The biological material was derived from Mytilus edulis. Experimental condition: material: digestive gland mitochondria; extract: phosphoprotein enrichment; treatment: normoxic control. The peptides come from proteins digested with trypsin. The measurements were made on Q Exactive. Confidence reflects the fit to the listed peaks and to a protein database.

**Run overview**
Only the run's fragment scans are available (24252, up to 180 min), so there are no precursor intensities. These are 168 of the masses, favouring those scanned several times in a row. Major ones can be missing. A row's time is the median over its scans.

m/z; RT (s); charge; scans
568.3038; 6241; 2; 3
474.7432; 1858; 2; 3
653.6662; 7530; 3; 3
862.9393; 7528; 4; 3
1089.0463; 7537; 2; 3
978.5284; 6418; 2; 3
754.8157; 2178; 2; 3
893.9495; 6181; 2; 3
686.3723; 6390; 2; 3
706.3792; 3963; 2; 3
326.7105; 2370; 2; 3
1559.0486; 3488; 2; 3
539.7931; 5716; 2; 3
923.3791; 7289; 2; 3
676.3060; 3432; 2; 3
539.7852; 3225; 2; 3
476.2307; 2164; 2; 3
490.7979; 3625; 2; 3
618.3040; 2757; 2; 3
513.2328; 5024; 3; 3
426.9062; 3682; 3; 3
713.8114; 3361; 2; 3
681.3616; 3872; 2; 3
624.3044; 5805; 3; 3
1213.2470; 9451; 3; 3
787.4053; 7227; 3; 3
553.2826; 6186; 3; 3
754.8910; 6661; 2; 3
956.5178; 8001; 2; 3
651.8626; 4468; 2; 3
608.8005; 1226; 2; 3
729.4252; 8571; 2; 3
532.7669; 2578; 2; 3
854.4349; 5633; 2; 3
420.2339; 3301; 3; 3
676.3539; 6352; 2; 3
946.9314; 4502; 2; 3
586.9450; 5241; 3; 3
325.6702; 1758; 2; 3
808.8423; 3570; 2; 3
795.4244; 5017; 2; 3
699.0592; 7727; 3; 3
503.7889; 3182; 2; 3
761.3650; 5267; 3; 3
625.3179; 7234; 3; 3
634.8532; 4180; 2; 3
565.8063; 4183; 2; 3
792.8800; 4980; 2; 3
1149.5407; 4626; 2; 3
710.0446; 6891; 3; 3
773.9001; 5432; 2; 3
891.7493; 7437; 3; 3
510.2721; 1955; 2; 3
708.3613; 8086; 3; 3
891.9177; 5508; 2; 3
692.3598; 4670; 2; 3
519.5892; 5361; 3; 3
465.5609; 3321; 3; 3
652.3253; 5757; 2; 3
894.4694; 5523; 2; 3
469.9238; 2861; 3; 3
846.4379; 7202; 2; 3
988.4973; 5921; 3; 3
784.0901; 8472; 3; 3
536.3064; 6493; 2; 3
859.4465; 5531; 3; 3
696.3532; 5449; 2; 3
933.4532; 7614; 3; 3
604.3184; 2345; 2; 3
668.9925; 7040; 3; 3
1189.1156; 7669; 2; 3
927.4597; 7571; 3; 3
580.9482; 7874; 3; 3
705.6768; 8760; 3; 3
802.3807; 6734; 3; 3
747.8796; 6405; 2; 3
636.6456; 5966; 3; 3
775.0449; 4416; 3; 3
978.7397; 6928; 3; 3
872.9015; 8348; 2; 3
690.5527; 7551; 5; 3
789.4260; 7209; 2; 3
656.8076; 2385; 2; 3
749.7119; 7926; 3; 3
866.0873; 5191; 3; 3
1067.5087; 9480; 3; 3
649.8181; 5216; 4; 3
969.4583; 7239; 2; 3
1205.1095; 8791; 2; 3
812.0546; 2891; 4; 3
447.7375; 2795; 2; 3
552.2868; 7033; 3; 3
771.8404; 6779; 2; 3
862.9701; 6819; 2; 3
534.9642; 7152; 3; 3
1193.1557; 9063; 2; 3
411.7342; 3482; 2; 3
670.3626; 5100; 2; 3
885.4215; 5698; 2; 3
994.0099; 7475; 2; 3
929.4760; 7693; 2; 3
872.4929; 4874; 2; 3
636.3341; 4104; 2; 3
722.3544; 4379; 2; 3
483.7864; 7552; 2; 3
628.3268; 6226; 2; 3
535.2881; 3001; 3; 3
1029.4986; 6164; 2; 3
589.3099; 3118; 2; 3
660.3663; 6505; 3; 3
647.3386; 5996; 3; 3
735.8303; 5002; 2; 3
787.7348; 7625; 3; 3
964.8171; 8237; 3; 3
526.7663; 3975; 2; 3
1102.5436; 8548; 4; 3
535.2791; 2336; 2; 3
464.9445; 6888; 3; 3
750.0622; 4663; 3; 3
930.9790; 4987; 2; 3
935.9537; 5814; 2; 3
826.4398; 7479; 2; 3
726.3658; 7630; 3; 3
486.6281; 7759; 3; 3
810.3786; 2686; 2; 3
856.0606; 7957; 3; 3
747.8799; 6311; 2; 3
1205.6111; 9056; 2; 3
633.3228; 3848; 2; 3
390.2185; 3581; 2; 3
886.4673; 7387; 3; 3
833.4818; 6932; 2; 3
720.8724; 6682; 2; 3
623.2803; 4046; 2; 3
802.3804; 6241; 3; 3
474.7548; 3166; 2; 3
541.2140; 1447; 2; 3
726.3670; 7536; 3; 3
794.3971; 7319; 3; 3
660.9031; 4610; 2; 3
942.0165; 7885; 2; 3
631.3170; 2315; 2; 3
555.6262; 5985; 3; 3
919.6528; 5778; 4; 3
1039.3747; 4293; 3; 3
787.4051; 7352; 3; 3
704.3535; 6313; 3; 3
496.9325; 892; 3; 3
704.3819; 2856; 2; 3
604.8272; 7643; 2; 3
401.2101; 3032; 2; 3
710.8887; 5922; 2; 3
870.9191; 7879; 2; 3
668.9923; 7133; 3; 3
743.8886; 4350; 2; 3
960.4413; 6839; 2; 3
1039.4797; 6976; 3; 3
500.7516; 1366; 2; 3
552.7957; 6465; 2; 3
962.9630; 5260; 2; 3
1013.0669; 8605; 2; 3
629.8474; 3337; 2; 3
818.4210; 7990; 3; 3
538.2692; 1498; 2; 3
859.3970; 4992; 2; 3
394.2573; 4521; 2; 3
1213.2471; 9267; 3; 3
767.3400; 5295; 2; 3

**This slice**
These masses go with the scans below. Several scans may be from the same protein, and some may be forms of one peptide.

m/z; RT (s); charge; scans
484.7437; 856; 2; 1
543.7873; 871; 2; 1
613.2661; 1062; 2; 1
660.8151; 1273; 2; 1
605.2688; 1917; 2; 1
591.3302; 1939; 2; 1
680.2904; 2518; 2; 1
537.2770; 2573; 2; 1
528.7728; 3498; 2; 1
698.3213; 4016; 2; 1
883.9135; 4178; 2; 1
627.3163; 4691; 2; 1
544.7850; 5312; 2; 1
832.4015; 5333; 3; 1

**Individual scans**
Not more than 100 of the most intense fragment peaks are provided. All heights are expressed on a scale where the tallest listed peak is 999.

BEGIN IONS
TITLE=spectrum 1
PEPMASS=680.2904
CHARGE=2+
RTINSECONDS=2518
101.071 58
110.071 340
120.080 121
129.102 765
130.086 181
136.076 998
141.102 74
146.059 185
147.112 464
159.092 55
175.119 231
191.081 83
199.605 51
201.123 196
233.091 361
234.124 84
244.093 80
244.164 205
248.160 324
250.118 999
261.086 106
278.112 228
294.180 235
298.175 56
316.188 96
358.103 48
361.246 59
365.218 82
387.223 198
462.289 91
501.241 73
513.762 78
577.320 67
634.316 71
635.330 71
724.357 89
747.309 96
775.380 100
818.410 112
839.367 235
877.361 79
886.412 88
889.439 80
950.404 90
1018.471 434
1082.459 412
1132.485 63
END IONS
First choice: NYDQDM(+15.99)DTLTK (0.99)
Source protein: SLK (MEDL_49682, A0A8S3U181)
Labelled peaks: 250.118: a2 | 136.076: Y immonium | 129.102: y1-H2O | 147.112: y1 | 1018.471: y9-CH4SO | 1082.459: y9 | 248.160: y2 | 839.367: y7 | 278.112: b2 | 130.086: y1-NH3 | 261.086: b2-NH3 | 775.380: y7-CH4SO | 316.188: TLT internal | 462.289: y4 | 950.404: y8-NH3 | 724.357: y6 | 244.093: DQ internal | 577.320: y5 | 361.246: y3 | 101.071: Q immonium | 298.175: TLT-H2O internal

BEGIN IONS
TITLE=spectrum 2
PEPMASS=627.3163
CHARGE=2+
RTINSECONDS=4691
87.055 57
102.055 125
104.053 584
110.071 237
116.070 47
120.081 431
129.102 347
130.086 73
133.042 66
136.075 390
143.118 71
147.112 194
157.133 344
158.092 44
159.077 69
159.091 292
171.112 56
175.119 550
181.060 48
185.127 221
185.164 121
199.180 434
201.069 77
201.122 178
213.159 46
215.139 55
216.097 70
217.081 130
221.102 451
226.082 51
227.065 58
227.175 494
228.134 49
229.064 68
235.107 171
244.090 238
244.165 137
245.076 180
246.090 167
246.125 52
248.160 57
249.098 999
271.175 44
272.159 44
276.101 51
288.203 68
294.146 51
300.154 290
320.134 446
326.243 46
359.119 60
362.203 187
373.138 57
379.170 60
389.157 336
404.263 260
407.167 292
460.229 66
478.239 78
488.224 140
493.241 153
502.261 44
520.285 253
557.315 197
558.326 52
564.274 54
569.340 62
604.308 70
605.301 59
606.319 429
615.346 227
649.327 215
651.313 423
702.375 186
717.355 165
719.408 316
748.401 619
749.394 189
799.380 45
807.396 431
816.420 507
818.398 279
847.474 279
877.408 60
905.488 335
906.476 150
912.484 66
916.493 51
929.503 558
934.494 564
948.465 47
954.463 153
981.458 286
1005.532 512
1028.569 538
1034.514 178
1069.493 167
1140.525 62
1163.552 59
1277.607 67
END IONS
First choice: LADFGVSAMNTK (0.99)
Source protein: SLK (MEDL_49682, A0A8S3U181)
Labelled peaks: 104.053: M immonium | 120.081: F immonium | 807.396: y8 | 651.313: y6 | 129.102: y1-H2O | 157.133: a2 | 300.154: b3 | 185.127: b2 | 147.112: y1 | 362.203: y3 | 1069.493: y10 | 493.241: y4 | 954.463: y9 | 130.086: y1-NH3 | 1140.525: y11 | 87.055: N immonium | 248.160: y2 | 564.274: y5 | 272.159: a3

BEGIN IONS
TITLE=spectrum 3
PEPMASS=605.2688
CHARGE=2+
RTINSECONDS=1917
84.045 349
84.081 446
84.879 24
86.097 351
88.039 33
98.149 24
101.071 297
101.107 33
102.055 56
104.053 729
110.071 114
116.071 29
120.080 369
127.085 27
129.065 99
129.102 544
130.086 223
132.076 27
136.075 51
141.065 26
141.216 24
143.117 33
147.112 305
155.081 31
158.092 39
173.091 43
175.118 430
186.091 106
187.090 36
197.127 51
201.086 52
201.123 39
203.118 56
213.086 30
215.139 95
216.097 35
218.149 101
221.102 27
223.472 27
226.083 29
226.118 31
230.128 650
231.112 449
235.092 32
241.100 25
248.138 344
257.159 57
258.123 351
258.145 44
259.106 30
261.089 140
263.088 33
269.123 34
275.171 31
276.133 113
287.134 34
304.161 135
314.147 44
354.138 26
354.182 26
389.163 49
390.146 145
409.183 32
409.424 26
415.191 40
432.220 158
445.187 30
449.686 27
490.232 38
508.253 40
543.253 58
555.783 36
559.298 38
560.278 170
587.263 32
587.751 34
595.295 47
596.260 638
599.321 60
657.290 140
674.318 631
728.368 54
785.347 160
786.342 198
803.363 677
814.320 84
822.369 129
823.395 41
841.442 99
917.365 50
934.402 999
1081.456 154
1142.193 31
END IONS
First choice: QFMENQQER (0.99)
Source protein: SLK (MEDL_49682, A0A8S3U181)
Labelled peaks: 934.402: y7 | 104.053: M immonium | 803.363: y6 | 596.260: parent-H2O²⁺ | 674.318: y5 | 175.118: y1 | 120.080: F immonium | 258.123: b2-H2O | 84.045: E-H2O immonium | 248.138: a2 | 101.071: a1 | 786.342: y6-NH3 | 560.278: y4 | 785.347: y6-H2O | 432.220: y3 | 390.146: b3-NH3 | 657.290: y5-NH3 | 261.089: ME internal | 304.161: y2 | 276.133: b2 | 543.253: y4-NH3 | 102.055: E immonium | 389.163: b3-H2O | 415.191: y3-NH3 | 158.092: y1-NH3 | 287.134: y2-NH3 | 259.106: b2-NH3

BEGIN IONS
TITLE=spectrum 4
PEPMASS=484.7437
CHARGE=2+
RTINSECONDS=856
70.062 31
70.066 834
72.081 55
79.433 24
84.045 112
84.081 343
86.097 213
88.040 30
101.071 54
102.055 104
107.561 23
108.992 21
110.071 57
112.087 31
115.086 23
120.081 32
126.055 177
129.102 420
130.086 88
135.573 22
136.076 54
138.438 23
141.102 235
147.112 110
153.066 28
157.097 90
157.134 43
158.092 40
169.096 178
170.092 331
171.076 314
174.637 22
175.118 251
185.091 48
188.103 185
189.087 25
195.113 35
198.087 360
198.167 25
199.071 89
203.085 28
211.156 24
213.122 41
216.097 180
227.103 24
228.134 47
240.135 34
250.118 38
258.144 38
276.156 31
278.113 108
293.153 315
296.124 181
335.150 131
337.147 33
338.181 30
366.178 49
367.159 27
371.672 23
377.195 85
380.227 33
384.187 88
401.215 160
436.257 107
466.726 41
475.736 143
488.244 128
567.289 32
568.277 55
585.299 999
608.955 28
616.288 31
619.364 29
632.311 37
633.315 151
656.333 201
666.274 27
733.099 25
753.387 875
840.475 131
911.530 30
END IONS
First choice: QSPAPSPER (0.99)
Source protein: SLK (MEDL_49682, A0A8S3U181)
Labelled peaks: 585.299: y5 | 753.387: y7 | 70.066: P immonium | 198.087: b2-H2O | 293.153: y5²⁺ | 175.118: y1 | 141.102: PA-CO internal | 656.333: y6 | 188.103: a2 | 296.124: b3-NH3 | 216.097: b2 | 169.096: PA internal | 401.215: y3 | 475.736: parent-H2O²⁺ | 488.244: y4 | 84.045: E-H2O immonium | 102.055: E immonium | 157.097: SP-CO internal | 199.071: b2-NH3 | 384.187: b4 | 377.195: y7²⁺ | 568.277: b6 | 101.071: a1 | 366.178: b4-H2O | 185.091: SP internal | 158.092: y1-NH3 | 567.289: y5-H2O | 112.087: R-NH3 immonium | 367.159: b4-NH3 | 227.103: PE internal

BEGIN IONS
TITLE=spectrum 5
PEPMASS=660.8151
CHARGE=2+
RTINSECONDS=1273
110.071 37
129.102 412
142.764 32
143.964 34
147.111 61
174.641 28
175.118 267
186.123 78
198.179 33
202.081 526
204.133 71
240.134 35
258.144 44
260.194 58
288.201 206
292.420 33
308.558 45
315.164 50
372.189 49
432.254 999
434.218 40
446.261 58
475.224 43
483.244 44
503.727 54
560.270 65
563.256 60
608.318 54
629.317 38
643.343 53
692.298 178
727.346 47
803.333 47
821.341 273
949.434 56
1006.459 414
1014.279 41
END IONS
First choice: SNLGKEEEMQR (0.99)
Source protein: SLK (MEDL_49682, A0A8S3U181)
Labelled peaks: 202.081: b2 | 1006.459: y8 | 821.341: y6 | 175.118: y1 | 692.298: y5 | 186.123: GK internal | 560.270: y9²⁺ | 563.256: y4 | 949.434: y7 | 503.727: y8²⁺ | 315.164: b3 | 372.189: b4 | 803.333: y6-H2O | 483.244: b5-NH3 | 258.144: KE internal | 475.224: y7²⁺ | 434.218: y3 | 629.317: b6 | 240.134: KE-H2O internal

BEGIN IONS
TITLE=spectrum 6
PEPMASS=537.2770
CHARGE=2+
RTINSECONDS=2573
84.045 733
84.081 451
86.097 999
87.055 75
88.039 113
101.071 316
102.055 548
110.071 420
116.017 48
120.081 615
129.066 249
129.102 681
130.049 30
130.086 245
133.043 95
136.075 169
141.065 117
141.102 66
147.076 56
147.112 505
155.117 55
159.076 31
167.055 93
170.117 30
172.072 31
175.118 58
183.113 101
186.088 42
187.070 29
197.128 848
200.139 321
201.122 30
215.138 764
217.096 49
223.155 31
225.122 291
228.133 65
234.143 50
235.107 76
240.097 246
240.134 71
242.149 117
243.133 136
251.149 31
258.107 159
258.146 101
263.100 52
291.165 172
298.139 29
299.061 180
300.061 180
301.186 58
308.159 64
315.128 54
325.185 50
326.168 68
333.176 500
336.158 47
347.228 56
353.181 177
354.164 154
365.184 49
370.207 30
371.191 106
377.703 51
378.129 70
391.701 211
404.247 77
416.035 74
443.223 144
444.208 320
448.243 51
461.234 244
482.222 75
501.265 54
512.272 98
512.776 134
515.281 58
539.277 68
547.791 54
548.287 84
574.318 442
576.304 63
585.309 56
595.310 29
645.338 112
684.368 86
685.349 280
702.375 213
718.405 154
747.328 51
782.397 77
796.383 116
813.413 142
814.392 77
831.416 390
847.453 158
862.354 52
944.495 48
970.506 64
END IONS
First choice: ELEQLQGEK (0.99)
Source protein: SLK (MEDL_49682, A0A8S3U181)
Labelled peaks: 86.097: L/I immonium | 215.138: a2 | 84.045: E-H2O immonium | 129.102: y1-H2O | 102.055: a1 | 147.112: y1 | 333.176: y3 | 84.081: K-NH3 immonium | 574.318: y5 | 831.416: y7 | 444.208: y4-NH3 | 101.071: Q immonium | 225.122: b2-H2O | 685.349: y6-NH3 | 130.086: y1-NH3 | 461.234: y4 | 702.375: y6 | 353.181: LEQ-H2O internal | 354.164: b3-H2O | 443.223: y4-H2O | 813.413: y7-H2O | 243.133: b2 | 371.191: LEQ internal | 258.146: y2-H2O | 684.368: y6-H2O | 814.392: y7-NH3 | 482.222: b4-H2O | 315.128: QGE internal | 944.495: y8 | 370.207: QLQ internal | 595.310: b5-H2O

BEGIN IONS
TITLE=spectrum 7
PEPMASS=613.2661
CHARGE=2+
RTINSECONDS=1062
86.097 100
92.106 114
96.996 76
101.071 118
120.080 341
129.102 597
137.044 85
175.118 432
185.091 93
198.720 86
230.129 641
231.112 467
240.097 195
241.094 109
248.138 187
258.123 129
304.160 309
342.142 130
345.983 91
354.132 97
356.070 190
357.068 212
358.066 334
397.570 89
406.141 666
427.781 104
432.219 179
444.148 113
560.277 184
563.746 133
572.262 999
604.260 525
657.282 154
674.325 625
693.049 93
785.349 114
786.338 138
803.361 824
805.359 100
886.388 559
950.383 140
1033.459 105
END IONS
Compared with scan 3, this peptide measures about 15.99 Da heavier. Recurring here: scan 3's y1, y2, y3, y4, y5 and y6.
First choice: QFM(+15.99)ENQQER (0.99)
Source protein: SLK (MEDL_49682, A0A8S3U181)
Labelled peaks: 803.361: y6 | 406.141: b3-NH3 | 674.325: y5 | 604.260: parent-H2O²⁺ | 175.118: y1 | 120.080: F immonium | 304.160: y2 | 248.138: a2 | 560.277: y4 | 432.219: y3 | 786.338: y6-NH3 | 258.123: b2-H2O | 101.071: a1 | 785.349: y6-H2O

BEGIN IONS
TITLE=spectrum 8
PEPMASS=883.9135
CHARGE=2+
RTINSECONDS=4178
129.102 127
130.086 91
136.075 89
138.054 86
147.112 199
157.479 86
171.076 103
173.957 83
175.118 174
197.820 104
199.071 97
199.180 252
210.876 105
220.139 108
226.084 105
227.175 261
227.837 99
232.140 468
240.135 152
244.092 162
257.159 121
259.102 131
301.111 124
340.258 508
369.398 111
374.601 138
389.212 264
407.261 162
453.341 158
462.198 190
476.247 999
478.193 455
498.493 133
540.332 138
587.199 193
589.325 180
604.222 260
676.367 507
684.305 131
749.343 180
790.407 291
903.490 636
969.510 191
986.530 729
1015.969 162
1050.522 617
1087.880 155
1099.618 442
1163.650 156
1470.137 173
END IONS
First choice: DTSGNEIM(+15.99)INSISNQK (0.99)
Source protein: SLK (MEDL_49682, A0A8S3U181)
Labelled peaks: 476.247: y4 | 986.530: y9-CH4SO | 903.490: y8 | 1050.522: y9 | 676.367: y6 | 1099.618: y10-CH4SO | 790.407: y7 | 389.212: y3 | 604.222: b6 | 147.112: y1 | 587.199: b6-NH3 | 589.325: y5 | 259.102: SGN internal | 129.102: y1-H2O | 257.159: y2-H2O | 199.071: b2-H2O | 130.086: y1-NH3

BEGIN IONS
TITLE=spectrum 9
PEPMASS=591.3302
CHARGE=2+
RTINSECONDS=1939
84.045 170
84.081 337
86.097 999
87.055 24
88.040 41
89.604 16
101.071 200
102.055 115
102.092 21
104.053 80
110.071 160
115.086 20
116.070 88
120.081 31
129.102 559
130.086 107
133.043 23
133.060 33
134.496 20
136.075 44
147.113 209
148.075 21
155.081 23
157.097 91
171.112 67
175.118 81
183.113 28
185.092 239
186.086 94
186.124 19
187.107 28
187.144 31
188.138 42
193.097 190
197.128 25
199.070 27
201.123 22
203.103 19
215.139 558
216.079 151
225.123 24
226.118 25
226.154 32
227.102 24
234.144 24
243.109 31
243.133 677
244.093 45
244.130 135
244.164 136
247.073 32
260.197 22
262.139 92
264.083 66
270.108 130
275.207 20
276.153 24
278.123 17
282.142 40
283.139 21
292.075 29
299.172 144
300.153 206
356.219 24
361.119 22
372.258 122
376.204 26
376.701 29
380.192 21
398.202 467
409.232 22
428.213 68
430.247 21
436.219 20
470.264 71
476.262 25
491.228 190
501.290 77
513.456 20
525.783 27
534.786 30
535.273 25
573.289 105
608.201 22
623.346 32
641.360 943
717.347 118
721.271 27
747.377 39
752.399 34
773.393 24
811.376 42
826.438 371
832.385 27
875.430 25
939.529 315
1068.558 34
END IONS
First choice: IEIGQPGDKPK (0.99)
Source protein: SLK (MEDL_49682, A0A8S3U181)
Labelled peaks: 86.097: L/I immonium | 641.360: y6 | 243.133: b2 | 129.102: y1-H2O | 215.139: a2 | 398.202: PGDK internal | 826.438: y8 | 84.081: K-NH3 immonium | 939.529: y9 | 147.113: y1 | 300.153: EIG internal | 101.071: Q immonium | 84.045: E-H2O immonium | 299.172: IGQ internal | 244.164: y2 | 244.130: DK internal | 270.108: PGD internal | 372.258: y3 | 102.055: E immonium | 130.086: y1-NH3 | 186.086: GQ internal | 470.264: y9²⁺ | 428.213: EIGQ internal | 171.112: IG internal | 88.040: D immonium | 282.142: EIG-H2O internal | 1068.558: y10 | 226.154: y2-H2O | 623.346: y6-H2O | 534.786: y10²⁺ | 376.701: y7-NH3²⁺ | 525.783: y10-H2O²⁺ | 376.204: y7-H2O²⁺ | 226.118: QP internal | 356.219: b3 | 225.123: b2-H2O | 155.081: PG internal | 283.139: GQP internal

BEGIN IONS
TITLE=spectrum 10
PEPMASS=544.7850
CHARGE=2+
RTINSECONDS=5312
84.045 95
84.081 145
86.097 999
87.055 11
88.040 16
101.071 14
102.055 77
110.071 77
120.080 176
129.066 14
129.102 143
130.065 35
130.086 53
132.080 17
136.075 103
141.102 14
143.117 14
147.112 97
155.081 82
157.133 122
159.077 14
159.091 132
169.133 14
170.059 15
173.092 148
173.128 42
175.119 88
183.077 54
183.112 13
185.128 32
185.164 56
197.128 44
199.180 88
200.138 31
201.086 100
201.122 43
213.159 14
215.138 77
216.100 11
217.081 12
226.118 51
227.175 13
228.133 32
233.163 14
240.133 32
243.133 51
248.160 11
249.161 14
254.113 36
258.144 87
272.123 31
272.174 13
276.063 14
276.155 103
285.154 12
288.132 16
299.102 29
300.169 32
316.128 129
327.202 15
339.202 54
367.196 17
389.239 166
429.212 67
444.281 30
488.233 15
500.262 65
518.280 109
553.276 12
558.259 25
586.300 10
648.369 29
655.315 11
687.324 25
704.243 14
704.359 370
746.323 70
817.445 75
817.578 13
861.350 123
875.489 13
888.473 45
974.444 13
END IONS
First choice: EAAIWELEK (0.99)
Source protein: SLK (MEDL_49682, A0A8S3U181)
Labelled peaks: 86.097: L/I immonium | 704.359: y5 | 389.239: y3 | 173.092: a2 | 84.081: K-NH3 immonium | 129.102: y1-H2O | 159.091: W immonium | 316.128: WE internal | 157.133: AI-CO internal | 518.280: y4 | 276.155: y2 | 201.086: b2 | 147.112: y1 | 84.045: E-H2O immonium | 258.144: y2-H2O | 102.055: a1 | 215.138: EL-CO internal | 817.445: y6 | 429.212: IWE internal | 183.077: b2-H2O | 130.086: y1-NH3 | 243.133: EL internal | 888.473: y7 | 254.113: b3-H2O | 185.128: AI internal | 300.169: IW internal | 272.123: b3 | 367.196: b4-H2O | 288.132: WE-CO internal | 272.174: IW-CO internal | 553.276: b5-H2O

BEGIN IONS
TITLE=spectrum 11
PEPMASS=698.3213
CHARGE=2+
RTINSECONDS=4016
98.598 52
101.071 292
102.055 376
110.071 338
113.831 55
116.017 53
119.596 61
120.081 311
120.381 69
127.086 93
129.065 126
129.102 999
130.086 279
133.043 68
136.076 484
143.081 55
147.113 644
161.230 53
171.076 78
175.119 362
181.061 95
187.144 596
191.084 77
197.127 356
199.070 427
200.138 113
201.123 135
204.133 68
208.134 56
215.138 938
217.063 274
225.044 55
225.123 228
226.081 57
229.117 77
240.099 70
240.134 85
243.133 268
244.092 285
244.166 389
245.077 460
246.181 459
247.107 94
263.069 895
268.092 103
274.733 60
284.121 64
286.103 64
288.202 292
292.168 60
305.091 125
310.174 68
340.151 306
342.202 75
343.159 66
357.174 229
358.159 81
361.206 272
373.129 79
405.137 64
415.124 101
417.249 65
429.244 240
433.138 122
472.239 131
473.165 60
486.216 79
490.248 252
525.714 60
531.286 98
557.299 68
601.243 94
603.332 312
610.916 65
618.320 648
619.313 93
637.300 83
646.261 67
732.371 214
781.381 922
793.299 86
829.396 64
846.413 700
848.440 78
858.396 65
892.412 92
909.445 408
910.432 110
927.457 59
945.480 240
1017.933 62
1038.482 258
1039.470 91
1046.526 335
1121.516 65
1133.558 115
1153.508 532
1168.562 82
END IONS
First choice: ELDEQYSNELR (0.99)
Source protein: SLK (MEDL_49682, A0A8S3U181)
Labelled peaks: 215.138: a2 | 781.381: y6 | 618.320: y5 | 1153.508: y9 | 136.076: Y immonium | 909.445: y7 | 102.055: a1 | 175.119: y1 | 340.151: b3-H2O | 101.071: Q immonium | 288.202: y2 | 243.133: b2 | 1038.482: y8 | 357.174: NEL internal | 225.123: b2-H2O | 531.286: y4 | 892.412: y7-NH3 | 358.159: b3 | 486.216: LDEQ internal

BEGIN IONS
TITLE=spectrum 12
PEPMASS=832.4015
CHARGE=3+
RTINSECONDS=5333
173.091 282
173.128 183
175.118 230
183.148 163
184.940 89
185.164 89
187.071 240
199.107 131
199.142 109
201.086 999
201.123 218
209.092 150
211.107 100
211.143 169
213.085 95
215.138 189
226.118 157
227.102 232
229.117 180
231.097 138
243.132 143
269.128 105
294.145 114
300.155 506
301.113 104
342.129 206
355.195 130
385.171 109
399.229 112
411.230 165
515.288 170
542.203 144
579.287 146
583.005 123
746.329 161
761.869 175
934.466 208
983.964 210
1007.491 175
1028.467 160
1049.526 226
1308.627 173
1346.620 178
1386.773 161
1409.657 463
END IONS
First choice: AEVVETVEDLTEEDDIKEM(+15.99)KR selected as M+1 (0.90)
Source protein: SLK (MEDL_49682, A0A8S3U181)
Labelled peaks: 201.086: b2 | 300.155: b3 | 1409.657: y11 | 173.091: a2 | 175.118: y1 | 983.964: y16²⁺ | 761.869: y12²⁺ | 1308.627: y10 | 515.288: y4-CH4SO | 579.287: y4 | 399.229: b4

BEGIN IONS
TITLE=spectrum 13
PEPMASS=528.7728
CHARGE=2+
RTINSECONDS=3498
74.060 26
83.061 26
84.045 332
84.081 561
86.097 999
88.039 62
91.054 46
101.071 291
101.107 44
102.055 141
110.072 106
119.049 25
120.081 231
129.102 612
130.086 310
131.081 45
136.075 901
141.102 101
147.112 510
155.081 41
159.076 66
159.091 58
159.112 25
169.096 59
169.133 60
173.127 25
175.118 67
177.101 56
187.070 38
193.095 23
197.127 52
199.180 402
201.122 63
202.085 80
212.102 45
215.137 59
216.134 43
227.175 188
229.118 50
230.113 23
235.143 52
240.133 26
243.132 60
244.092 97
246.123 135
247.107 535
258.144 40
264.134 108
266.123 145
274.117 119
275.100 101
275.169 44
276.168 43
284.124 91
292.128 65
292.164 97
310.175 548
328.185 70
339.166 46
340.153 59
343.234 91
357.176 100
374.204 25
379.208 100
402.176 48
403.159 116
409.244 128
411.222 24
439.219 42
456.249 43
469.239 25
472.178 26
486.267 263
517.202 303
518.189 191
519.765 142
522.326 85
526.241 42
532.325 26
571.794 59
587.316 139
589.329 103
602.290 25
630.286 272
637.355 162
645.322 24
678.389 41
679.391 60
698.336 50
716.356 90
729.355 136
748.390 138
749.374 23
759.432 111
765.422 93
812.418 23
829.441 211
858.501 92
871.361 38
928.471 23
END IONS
First choice: QYQDLVYK (0.99)
Source protein: SLK (MEDL_49682, A0A8S3U181)
Labelled peaks: 86.097: L/I immonium | 136.075: Y immonium | 129.102: y1-H2O | 84.081: K-NH3 immonium | 310.175: y2 | 147.112: y1 | 84.045: Q-NH3 immonium | 130.086: y1-NH3 | 517.202: b4-H2O | 101.071: a1 | 630.286: b5-H2O | 518.189: b4-NH3 | 637.355: y5 | 519.765: parent-H2O²⁺ | 748.390: y6-NH3 | 729.355: b6-H2O | 409.244: y3 | 274.117: b2-H2O | 403.159: b3-NH3 | 264.134: a2 | 275.100: b2-NH3 | 357.176: QDL internal | 292.164: y2-H2O | 244.092: QD internal | 522.326: y4 | 328.185: DLV internal | 292.128: b2 | 201.122: DL-CO internal | 88.039: D immonium | 229.118: DL internal | 402.176: b3-H2O | 101.107: K immonium | 374.204: y6-H2O²⁺ | 928.471: y7

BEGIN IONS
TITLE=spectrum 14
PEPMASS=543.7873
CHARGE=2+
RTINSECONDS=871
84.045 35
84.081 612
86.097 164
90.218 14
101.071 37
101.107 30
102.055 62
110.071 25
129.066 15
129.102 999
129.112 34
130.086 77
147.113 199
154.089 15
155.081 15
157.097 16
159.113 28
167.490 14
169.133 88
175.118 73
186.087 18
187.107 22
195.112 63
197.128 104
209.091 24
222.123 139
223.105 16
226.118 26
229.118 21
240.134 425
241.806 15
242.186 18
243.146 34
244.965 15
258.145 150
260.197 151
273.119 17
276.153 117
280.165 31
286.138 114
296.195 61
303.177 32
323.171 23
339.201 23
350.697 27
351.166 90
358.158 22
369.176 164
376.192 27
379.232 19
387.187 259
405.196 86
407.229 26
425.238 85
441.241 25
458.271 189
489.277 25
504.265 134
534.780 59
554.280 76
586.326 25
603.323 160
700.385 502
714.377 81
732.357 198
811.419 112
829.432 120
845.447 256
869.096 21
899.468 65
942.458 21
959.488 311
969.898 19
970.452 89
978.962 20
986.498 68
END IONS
First choice: EKEPVVEEK (0.99)
Source protein: SLK (MEDL_49682, A0A8S3U181)
Labelled peaks: 129.102: y1-H2O | 84.081: K-NH3 immonium | 700.385: y6 | 240.134: b2-H2O | 387.187: b3 | 147.113: y1 | 369.176: b3-H2O | 258.145: b2 | 504.265: y4 | 829.432: y7 | 276.153: y2 | 811.419: b7 | 405.196: y3 | 425.238: EPVV internal | 130.086: y1-NH3 | 554.280: PVVEE internal | 102.055: a1 | 296.195: PVV internal | 534.780: parent-H2O²⁺ | 84.045: E-H2O immonium | 101.107: K immonium | 350.697: y6²⁺ | 358.158: VEE internal

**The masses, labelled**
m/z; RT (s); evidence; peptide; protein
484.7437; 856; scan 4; QSPAPSPER; SLK (A0A8S3U181)
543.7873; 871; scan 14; EKEPVVEEK; SLK (A0A8S3U181)
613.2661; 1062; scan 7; QFM(+15.99)ENQQER; SLK (A0A8S3U181)
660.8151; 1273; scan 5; SNLGKEEEMQR; SLK (A0A8S3U181)
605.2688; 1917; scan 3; QFMENQQER; SLK (A0A8S3U181)
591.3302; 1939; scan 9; IEIGQPGDKPK; SLK (A0A8S3U181)
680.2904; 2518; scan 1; NYDQDM(+15.99)DTLTK; SLK (A0A8S3U181)
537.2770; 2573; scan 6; ELEQLQGEK; SLK (A0A8S3U181)
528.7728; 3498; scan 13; QYQDLVYK; SLK (A0A8S3U181)
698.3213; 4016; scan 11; ELDEQYSNELR; SLK (A0A8S3U181)
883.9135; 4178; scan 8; DTSGNEIM(+15.99)INSISNQK; SLK (A0A8S3U181)
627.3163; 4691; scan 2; LADFGVSAMNTK; SLK (A0A8S3U181)
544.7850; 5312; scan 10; EAAIWELEK; SLK (A0A8S3U181)
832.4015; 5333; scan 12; AEVVETVEDLTEEDDIKEM(+15.99)KR selected as M+1; SLK (A0A8S3U181)

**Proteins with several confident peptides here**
- Scans 1, 2, 3, 4, 5, 6, 7, 8, 9, 10, 11, 12, 13 and 14: 13 peptides of SLK (MEDL_49682, A0A8S3U181). These scans cover residues 177-188, 316-336, 417-425, 464-472, 635-645, 717-732, 849-856, 878-888, 967-975, 1010-1018, 1057-1067, 1149-1157 and 1171-1181 of its 1788 residues.